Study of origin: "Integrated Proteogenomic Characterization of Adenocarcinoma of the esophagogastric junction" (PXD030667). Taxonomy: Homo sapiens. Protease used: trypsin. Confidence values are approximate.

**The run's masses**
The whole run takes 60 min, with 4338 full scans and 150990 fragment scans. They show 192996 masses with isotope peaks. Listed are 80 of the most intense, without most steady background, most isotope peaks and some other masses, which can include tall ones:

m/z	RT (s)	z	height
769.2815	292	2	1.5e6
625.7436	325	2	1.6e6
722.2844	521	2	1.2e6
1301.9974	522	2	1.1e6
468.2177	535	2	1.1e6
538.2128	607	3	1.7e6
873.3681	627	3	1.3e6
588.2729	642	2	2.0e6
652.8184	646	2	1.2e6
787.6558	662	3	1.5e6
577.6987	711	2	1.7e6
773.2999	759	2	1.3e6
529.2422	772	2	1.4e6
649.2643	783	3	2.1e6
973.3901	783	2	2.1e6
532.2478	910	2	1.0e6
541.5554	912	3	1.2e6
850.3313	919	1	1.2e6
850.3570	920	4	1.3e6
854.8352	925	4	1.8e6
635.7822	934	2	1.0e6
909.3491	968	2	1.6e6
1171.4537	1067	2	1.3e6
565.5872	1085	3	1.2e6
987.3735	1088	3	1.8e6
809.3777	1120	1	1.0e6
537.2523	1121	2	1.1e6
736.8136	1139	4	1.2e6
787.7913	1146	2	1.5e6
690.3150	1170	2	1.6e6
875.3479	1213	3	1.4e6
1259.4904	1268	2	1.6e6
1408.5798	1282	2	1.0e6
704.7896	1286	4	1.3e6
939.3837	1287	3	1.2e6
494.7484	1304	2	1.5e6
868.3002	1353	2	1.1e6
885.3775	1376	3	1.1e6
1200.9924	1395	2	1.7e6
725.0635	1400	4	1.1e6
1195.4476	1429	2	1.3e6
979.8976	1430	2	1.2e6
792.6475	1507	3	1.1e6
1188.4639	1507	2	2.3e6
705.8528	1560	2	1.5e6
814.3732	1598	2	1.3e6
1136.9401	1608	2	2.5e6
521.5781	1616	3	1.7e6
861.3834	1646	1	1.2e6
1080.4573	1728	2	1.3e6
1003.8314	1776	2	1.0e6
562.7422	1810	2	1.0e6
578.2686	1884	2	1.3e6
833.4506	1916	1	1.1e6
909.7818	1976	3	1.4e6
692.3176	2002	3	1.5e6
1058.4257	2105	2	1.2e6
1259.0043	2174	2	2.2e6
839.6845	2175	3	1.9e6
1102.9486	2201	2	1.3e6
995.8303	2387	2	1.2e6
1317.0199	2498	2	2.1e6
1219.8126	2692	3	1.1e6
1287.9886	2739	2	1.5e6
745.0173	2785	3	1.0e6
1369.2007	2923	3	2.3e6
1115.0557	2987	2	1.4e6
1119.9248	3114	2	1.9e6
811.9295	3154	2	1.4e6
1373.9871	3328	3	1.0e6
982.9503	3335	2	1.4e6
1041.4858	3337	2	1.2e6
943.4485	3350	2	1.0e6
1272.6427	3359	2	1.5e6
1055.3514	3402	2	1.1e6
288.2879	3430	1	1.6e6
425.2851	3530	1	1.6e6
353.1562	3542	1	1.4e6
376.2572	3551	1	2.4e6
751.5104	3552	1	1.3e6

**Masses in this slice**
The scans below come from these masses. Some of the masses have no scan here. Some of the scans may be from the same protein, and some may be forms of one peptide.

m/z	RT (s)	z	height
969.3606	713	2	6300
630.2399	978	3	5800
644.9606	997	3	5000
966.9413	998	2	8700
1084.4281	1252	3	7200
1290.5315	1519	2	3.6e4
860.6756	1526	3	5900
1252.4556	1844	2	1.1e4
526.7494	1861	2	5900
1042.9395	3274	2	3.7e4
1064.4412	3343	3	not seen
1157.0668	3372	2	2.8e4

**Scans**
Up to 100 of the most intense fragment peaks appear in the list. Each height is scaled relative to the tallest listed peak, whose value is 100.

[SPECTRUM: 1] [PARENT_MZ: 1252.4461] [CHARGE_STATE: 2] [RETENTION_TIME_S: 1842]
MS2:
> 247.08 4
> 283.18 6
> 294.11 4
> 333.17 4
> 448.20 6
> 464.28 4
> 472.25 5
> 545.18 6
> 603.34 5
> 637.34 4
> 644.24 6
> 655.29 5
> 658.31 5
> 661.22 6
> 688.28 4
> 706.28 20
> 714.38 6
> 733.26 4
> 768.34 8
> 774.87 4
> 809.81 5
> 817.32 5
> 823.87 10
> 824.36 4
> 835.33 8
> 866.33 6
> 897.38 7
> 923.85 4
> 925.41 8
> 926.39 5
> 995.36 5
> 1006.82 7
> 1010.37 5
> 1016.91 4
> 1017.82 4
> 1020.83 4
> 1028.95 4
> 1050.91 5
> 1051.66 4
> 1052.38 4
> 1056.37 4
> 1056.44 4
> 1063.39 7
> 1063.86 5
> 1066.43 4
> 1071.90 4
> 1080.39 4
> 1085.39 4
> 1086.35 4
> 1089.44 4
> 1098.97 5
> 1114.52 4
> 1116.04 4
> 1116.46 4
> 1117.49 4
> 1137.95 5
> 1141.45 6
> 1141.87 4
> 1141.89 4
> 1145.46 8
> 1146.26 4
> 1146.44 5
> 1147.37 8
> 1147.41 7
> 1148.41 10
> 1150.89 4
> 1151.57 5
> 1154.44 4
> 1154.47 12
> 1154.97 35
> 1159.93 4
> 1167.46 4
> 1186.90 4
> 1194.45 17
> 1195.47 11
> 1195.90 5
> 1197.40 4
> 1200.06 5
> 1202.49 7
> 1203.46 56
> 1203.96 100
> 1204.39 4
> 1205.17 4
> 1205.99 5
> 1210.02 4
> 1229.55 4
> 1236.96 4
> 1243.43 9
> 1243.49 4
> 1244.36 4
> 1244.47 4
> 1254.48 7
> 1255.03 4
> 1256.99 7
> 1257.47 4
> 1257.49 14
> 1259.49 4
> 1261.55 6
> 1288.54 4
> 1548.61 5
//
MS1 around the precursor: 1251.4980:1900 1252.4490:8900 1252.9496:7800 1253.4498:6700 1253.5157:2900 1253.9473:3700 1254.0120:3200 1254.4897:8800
Peak assignments: precursor-H3PO4++ M+1 at 1203.96 | precursor-H3PO4++ at 1203.46 | y6 at 706.28 | precursor-H2O++ at 1243.43 | b7-H3PO4 at 768.34 | y7 at 835.33 | y19++ at 1147.37 | b8-H3PO4 at 897.38 | y4 at 448.20 | y20++ at 1195.90 | b8 at 995.36 | y7-H2O at 817.32 | y3 at 333.17 | b19++ at 1150.89 | b9 at 1052.38 | y20-H2O++ at 1186.90 | b5-H3PO4 at 464.28 | b19-H2O++ at 1141.89 | b18++ at 1086.35 | y6-H2O at 688.28
Likeliest peptide: LPALS[Phospho]HS[Phospho]EGEEDEDEEEDEGK
Probability: 0.99
From: Peregrin (BRPF1, P55201)

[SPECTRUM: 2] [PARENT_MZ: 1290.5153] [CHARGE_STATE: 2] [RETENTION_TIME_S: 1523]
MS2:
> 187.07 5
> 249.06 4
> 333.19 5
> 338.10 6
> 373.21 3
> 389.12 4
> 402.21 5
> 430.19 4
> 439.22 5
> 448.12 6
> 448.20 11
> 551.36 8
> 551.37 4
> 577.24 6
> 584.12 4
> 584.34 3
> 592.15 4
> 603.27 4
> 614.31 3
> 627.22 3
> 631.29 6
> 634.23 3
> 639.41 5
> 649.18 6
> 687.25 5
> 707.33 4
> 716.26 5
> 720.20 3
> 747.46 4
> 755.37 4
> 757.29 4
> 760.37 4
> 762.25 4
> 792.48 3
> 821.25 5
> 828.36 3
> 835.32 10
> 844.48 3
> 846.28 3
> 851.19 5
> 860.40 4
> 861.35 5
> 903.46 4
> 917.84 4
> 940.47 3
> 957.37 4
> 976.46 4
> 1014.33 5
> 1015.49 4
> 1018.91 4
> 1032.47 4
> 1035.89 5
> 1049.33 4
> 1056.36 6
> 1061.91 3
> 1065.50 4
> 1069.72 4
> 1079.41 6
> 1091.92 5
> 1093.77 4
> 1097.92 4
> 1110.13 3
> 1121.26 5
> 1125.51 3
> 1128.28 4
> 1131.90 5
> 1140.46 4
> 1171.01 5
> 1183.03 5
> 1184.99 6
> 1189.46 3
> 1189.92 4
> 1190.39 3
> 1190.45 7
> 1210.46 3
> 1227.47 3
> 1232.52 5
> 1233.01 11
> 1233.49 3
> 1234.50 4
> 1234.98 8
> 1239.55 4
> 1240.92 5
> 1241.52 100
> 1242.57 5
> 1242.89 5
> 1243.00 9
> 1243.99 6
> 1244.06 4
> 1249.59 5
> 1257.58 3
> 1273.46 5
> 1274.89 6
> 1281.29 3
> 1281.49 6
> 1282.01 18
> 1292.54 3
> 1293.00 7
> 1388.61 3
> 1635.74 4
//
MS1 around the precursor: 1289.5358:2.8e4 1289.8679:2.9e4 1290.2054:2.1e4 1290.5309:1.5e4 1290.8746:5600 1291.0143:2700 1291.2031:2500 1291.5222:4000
Peak assignments: precursor-H3PO4++ at 1241.52 | precursor-NH3++ at 1282.01 | y4 at 448.20 | y7 at 835.32 | y5 at 577.24 | y9 at 1079.41 | precursor-H2O++ at 1281.49 | b5 at 551.37 | b11-H2O at 1239.55 | y4-H2O at 430.19 | b8-H3PO4 at 844.48 | b11 at 1257.58
Likeliest peptide: RLPALSHS[Phospho]EGEEDEDEEEDEGK
Probability: 0.60
Close rivals: RLPALS[Phospho]HSEGEEDEDEEEDEGK (confidence 0.30)
The fragments leave the site open.
From: Peregrin (BRPF1, P55201)

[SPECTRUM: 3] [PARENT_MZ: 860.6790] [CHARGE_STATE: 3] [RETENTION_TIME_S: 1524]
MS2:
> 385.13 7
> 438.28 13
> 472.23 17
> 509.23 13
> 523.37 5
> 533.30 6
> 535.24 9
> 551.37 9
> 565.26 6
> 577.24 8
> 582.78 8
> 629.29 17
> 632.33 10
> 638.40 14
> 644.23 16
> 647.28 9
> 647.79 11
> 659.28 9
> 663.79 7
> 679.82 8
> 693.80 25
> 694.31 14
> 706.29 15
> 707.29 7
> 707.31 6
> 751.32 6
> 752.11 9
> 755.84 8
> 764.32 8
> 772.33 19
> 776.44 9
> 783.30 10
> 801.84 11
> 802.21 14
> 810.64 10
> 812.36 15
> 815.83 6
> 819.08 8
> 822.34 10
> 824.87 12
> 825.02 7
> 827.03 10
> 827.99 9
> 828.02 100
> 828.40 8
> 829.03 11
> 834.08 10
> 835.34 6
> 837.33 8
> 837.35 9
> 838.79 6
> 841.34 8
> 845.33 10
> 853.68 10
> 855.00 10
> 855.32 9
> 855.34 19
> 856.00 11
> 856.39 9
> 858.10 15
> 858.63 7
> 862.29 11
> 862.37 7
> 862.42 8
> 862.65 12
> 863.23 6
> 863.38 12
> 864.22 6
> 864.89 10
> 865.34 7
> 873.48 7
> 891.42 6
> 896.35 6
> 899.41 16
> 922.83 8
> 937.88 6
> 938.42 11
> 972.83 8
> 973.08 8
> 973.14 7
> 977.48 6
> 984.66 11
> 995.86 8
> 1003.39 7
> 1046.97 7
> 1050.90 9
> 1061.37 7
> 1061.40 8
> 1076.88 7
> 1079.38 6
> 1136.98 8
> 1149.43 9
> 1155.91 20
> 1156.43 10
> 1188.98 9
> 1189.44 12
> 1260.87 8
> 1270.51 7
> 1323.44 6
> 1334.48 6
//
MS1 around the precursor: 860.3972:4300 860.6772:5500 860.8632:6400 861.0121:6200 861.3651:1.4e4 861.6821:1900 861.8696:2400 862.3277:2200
Peak assignments: precursor-H3PO4+++ at 828.02 | b12++ at 693.80 | y20++ at 1155.91 | precursor-NH3+++ M+1 at 855.34 | b11++ at 629.29 | y6 at 706.29 | b6 at 638.40 | b4 at 438.28 | precursor-NH3+++ at 855.00 | b5 at 551.37 | y9-H2O at 1061.40 | y16-H3PO4++ at 922.83 | y5 at 577.24 | b13++ at 751.32 | b16++ at 937.88 | y7 at 835.34 | b14++ at 815.83 | y9 at 1079.38 | a5 at 523.37
Likeliest peptide: RLPALSHS[Phospho]EGEEDEDEEEDEGK
Probability: 0.98
From: Peregrin (BRPF1, P55201)

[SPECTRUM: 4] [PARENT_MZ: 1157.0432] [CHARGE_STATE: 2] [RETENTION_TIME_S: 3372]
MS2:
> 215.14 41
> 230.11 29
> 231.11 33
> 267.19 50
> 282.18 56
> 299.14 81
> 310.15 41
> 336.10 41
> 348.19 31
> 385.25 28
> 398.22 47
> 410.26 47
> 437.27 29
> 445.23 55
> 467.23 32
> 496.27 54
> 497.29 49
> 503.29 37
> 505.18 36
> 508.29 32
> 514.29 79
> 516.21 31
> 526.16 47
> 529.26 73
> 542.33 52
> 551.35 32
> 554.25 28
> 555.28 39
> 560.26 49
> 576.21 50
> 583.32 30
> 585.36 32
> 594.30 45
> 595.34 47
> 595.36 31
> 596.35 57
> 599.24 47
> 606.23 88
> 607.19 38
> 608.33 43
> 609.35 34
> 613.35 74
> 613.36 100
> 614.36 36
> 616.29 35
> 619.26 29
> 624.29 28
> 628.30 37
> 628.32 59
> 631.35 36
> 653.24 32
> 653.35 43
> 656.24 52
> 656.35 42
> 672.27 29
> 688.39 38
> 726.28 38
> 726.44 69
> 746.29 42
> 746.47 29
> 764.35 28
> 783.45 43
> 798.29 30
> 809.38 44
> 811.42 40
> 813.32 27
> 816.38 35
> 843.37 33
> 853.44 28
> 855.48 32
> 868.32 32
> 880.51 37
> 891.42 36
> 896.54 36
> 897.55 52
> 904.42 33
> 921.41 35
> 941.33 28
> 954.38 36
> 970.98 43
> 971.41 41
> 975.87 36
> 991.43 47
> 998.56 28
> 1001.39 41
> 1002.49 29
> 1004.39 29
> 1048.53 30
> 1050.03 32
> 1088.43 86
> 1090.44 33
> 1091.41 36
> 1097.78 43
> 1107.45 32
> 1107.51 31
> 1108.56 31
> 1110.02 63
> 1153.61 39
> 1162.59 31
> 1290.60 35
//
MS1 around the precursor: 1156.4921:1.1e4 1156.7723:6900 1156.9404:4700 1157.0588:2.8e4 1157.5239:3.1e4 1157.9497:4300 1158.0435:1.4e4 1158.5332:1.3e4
Peak assignments: b6 at 613.36 | y10 at 1088.43 | b7 at 726.44 | b5 at 542.33 | y11-H3PO4++ at 560.26 | b6-H2O at 595.34 | y9 at 1001.39 | a2 at 215.14 | y6 at 726.28 | y6-H3PO4 at 628.30 | y8-H3PO4 at 816.38 | y17-NH3++ at 921.41 | y3 at 348.19 | y7 at 813.32
Likeliest peptide: ELLVSALQELESSTSNS[Phospho]PSNK
Probability: 0.90
From: Conserved oligomeric Golgi complex subunit 1 (COG1, Q8WTW3)

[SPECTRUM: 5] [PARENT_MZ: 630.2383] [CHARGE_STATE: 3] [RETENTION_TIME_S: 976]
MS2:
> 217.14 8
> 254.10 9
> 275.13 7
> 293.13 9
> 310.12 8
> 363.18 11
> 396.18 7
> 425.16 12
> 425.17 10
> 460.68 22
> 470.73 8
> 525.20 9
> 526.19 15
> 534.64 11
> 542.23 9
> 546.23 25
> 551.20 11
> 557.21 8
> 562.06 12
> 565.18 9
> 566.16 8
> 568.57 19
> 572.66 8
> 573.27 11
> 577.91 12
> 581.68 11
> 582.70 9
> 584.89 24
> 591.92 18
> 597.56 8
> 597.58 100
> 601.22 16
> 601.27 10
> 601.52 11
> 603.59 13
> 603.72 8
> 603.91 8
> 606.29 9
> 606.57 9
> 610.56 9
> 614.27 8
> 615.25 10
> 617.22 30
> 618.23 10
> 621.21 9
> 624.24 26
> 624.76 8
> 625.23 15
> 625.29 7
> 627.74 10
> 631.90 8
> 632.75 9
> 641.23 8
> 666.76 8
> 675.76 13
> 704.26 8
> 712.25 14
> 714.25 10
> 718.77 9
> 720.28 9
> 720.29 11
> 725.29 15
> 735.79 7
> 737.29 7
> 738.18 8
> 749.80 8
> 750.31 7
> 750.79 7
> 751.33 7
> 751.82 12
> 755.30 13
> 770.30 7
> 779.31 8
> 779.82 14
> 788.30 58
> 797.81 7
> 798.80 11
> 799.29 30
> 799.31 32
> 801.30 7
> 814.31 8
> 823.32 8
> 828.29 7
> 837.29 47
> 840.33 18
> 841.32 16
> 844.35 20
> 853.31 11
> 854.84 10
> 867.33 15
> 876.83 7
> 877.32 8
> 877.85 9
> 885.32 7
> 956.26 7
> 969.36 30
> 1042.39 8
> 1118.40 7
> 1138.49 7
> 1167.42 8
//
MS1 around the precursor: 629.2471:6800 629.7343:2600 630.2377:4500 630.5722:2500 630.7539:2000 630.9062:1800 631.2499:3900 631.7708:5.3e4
Peak assignments: precursor-H3PO4+++ at 597.58 | y14-H3PO4++ at 788.30 | y14++ at 837.29 | y8 at 969.36 | b11-H2O++ at 617.22 | precursor-H2O+++ at 624.24 | b8++ at 460.68 | y7 at 840.33 | b15++ at 867.33 | y6 at 725.29 | b6 at 712.25 | b12++ at 675.76 | b7++ at 425.16 | b14++ at 798.80 | b10++ at 582.70 | b9++ at 525.20 | y2 at 293.13 | b12-H2O++ at 666.76 | b5 at 641.23 | b6-H3PO4 at 614.27 | b14-H3PO4++ at 749.80 | y11++ at 624.76 | y14-H2O++ at 828.29 | b7-H3PO4 at 751.33
Likeliest peptide: SKS[Phospho]EEAHAEDSVMDHH
Probability: 0.99
From: SERPINE1 mRNA-binding protein 1 (SERBP1, Q8NC51)

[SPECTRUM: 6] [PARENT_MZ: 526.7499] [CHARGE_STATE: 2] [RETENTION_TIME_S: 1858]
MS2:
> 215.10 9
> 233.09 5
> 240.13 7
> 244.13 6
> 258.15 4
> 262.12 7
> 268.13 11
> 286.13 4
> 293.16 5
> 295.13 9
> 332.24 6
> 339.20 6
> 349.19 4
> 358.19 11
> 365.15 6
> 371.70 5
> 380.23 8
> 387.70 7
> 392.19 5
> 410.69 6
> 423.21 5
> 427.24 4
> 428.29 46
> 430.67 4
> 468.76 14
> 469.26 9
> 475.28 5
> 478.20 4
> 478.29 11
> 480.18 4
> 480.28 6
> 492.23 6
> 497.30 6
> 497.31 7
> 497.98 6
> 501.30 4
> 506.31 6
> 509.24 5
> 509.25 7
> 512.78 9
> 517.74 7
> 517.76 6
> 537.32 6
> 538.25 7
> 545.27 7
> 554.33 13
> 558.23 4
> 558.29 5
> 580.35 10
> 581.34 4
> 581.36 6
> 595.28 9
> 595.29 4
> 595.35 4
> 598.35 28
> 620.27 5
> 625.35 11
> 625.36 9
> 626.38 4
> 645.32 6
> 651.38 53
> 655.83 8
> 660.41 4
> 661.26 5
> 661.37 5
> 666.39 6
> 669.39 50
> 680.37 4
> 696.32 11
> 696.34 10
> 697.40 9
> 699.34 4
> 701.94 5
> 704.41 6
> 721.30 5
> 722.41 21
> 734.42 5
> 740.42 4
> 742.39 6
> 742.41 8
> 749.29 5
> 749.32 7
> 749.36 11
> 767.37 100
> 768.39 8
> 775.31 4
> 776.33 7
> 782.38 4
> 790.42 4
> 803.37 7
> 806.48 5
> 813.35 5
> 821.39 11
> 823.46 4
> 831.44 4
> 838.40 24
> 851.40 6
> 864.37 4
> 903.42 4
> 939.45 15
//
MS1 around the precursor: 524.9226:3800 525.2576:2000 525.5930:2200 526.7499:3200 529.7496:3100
Peak assignments: y7 at 767.37 | y7-H3PO4 at 669.39 | y4 at 428.29 | y6-H3PO4 at 598.35 | y8 at 838.40 | y9 at 939.45 | y8-NH3 at 821.39 | y7-H2O at 749.36 | b3-H2O at 268.13 | y6 at 696.34 | b2 at 215.10 | y5-H3PO4 at 497.31 | precursor-H2O++ at 517.74 | y8-H2O++ at 410.69 | internal TAA at 244.13 | a3 at 258.15 | y8-H3PO4 at 740.42 | y5 at 595.29 | b8-H2O at 775.31
Likeliest peptide: [Acetyl]-ATAATS[Phospho]PALK
Probability: 0.99
From: Conserved oligomeric Golgi complex subunit 1 (COG1, Q8WTW3)

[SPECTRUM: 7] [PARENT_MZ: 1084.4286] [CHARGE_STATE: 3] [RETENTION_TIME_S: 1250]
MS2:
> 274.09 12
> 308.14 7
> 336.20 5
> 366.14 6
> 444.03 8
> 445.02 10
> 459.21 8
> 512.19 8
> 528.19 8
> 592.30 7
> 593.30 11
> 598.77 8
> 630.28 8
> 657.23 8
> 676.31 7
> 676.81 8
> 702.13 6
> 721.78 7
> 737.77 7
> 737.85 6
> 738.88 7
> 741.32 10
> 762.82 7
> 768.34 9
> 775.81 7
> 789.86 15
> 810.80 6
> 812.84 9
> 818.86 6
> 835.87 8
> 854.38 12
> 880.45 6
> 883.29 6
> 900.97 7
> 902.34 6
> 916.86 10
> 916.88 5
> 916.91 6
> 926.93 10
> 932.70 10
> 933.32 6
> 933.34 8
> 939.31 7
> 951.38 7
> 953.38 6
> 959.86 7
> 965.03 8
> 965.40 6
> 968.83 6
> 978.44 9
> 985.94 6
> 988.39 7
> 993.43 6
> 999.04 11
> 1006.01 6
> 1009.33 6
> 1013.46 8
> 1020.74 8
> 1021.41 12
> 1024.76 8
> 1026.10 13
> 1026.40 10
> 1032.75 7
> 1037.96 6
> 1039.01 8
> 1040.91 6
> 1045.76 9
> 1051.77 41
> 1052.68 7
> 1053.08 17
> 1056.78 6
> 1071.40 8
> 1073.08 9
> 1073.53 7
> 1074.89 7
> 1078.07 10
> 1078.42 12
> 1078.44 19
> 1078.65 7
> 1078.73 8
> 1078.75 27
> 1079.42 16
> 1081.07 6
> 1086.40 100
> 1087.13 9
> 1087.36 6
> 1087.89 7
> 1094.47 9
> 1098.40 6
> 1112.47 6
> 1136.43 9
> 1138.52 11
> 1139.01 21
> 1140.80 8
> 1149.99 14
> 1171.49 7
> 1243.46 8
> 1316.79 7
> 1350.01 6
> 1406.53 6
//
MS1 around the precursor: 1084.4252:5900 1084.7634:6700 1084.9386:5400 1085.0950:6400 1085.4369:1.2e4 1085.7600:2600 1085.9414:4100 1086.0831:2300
Peak assignments: precursor-H3PO4+++ at 1051.77 | precursor-NH3+++ at 1078.75 | precursor-H2O+++ at 1078.42 | b6 at 593.30 | b15++ at 768.34 | y5 at 592.30 | y18-H3PO4++ at 959.86 | y17-H3PO4++ at 902.34 | b16++ at 818.86
Likeliest peptide: GSLTPHPAAC[Carbamidomethyl]DKDGQTDSAAEES[Phospho]SS[Phospho]QETSK
Probability: 0.10
Close rivals: GSLTPHPAAC[Carbamidomethyl]DKDGQTDSAAEES[Phospho]S[Phospho]SQETSK (confidence 0.10); GSLTPHPAAC[Carbamidomethyl]DKDGQTDSAAEES[Phospho]SSQETS[Phospho]K (confidence 0.05); GSLTPHPAAC[Carbamidomethyl]DKDGQTDSAAEESS[Phospho]S[Phospho]QETSK (confidence 0.05)
The fragments leave the site open.
From: Peregrin (BRPF1, P55201), if the peptide is right

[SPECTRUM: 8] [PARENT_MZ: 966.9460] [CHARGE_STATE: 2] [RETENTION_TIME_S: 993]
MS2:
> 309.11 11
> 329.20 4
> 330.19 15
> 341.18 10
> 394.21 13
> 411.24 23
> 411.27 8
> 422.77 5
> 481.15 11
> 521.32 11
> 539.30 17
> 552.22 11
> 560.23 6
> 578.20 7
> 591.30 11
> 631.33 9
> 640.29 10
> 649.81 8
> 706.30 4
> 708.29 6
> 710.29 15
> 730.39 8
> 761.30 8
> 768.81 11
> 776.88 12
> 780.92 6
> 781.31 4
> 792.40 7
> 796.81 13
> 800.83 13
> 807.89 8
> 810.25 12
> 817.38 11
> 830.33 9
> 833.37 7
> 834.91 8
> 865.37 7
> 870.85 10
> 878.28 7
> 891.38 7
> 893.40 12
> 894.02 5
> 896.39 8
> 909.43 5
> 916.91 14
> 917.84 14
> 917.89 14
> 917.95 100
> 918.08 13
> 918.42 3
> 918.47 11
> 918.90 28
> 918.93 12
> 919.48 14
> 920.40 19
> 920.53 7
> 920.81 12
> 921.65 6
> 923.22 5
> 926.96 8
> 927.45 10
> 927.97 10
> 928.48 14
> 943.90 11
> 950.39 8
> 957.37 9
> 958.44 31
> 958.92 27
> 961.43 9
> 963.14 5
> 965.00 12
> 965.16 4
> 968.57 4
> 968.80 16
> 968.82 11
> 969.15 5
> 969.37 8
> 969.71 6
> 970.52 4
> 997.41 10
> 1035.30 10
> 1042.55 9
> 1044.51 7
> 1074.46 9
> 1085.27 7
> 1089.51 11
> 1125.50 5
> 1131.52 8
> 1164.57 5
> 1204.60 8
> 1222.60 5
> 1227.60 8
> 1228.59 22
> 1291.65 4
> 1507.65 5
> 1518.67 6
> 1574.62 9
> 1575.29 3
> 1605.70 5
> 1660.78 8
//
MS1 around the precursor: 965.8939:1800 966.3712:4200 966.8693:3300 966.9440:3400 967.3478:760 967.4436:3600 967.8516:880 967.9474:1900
Peak assignments: precursor-H3PO4++ at 917.95 | precursor-NH3++ at 958.44 | b4 at 411.24 | b5 at 539.30 | b4-NH3 at 394.21 | y15-H3PO4++ at 776.88 | y15-NH3++ at 817.38 | y6 at 631.33 | b10 at 1074.46 | y7 at 730.39 | y12 at 1227.60 | b12-H3PO4 at 1204.60 | b17-H3PO4 at 1660.78 | b8-H3PO4 at 792.40 | y17-H2O++ at 909.43 | y3 at 329.20 | b6 at 706.30 | b13-H3PO4 at 1291.65 | y17++ at 918.42
Likeliest peptide: PANKQS[Phospho]PSPSEVSQSPGR
Probability: 0.98
From: Peregrin (BRPF1, P55201)

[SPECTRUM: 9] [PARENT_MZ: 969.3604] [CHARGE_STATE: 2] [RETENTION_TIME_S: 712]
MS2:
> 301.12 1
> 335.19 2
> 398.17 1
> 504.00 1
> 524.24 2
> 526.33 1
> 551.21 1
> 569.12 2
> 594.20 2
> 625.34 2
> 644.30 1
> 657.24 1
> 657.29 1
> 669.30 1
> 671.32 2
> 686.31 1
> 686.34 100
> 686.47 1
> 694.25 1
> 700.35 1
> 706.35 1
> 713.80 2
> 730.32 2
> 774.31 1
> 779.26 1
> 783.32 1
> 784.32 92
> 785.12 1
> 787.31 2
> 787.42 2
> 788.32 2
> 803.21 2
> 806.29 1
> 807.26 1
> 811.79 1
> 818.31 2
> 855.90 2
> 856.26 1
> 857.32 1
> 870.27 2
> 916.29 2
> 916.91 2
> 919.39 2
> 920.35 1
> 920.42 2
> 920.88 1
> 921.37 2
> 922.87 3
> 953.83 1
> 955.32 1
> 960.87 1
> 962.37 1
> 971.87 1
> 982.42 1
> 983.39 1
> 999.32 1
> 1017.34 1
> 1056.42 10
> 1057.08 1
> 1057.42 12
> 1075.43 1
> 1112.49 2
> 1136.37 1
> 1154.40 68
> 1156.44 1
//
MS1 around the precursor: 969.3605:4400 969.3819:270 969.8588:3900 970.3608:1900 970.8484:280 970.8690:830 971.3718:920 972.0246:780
Peak assignments: y3 at 335.19 | b9 at 955.32 | b7-H3PO4 at 657.24 | b9-H3PO4 at 857.32 | b3 at 301.12 | y9 at 982.42
Likeliest peptide: DGQTDS[Phospho]AAEESSSQETSK as its M+1 isotope
Probability: 0.20
Close rivals: DGQT[Phospho]DSAAEESSSQETSK as its M+1 isotope (confidence 0.05); DGQTDSAAEES[Phospho]SSQETSK as its M+1 isotope (confidence 0.05)
The fragments leave the site open.
From: Peregrin (BRPF1, P55201), if the peptide is right

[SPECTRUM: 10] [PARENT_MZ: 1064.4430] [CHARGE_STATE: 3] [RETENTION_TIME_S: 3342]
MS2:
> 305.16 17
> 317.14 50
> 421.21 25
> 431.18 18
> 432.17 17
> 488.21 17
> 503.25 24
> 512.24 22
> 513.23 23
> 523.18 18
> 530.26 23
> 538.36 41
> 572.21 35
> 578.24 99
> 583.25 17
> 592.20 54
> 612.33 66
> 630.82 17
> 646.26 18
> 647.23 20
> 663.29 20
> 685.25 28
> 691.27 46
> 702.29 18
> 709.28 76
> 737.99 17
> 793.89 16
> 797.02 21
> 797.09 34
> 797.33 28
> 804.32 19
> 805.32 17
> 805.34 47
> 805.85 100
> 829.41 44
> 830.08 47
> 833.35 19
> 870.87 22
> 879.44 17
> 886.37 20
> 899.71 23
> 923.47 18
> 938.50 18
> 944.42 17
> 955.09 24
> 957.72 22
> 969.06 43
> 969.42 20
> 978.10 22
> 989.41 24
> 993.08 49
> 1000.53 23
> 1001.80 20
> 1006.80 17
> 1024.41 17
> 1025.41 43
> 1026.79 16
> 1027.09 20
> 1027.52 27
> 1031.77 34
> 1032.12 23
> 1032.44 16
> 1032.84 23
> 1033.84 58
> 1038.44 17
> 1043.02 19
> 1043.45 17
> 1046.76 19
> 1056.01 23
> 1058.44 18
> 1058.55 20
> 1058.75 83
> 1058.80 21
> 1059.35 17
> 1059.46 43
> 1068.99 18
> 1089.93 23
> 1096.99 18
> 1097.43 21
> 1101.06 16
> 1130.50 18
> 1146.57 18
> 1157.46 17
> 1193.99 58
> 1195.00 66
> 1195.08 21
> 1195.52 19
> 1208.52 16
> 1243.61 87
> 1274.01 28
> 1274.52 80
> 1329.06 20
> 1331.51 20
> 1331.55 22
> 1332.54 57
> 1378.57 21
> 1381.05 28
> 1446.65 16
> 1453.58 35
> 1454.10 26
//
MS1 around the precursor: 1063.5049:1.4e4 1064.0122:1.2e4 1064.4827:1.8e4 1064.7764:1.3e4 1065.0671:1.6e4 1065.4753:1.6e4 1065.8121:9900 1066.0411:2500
Peak assignments: none made
Likeliest peptide: unknown

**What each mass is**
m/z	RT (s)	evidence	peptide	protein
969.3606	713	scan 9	DGQTDS[Phospho]AAEESSSQETSK as its M+1 isotope (only a guess)	BRPF1, if the peptide is right
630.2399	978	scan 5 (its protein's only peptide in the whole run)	SKS[Phospho]EEAHAEDSVMDHH	SERBP1 (rests on one peptide)
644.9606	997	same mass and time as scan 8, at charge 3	PANKQS[Phospho]PSPSEVSQSPGR	BRPF1
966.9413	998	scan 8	PANKQS[Phospho]PSPSEVSQSPGR	BRPF1
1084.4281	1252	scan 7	GSLTPHPAAC[Carbamidomethyl]DKDGQTDSAAEES[Phospho]SS[Phospho]QETSK (only a guess)	BRPF1, if the peptide is right
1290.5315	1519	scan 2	RLPALSHS[Phospho]EGEEDEDEEEDEGK (site uncertain)	BRPF1
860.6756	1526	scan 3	RLPALSHS[Phospho]EGEEDEDEEEDEGK	BRPF1
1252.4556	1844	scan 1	LPALS[Phospho]HS[Phospho]EGEEDEDEEEDEGK	BRPF1
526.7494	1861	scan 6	[Acetyl]-ATAATS[Phospho]PALK	COG1
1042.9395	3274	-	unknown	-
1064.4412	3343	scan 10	unknown	-
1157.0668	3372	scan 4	ELLVSALQELESSTSNS[Phospho]PSNK	COG1

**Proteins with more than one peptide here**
- Scans 1, 2, 3 and 8: 3 peptides of Peregrin (BRPF1, P55201). These scans cover residues 70-87 and 455-476 of its 1214 residues. Scans 7 and 9 may belong here too.
- Scans 4 and 6: 2 peptides of Conserved oligomeric Golgi complex subunit 1 (COG1, Q8WTW3). These scans cover residues 2-11 and 443-463 of its 980 residues.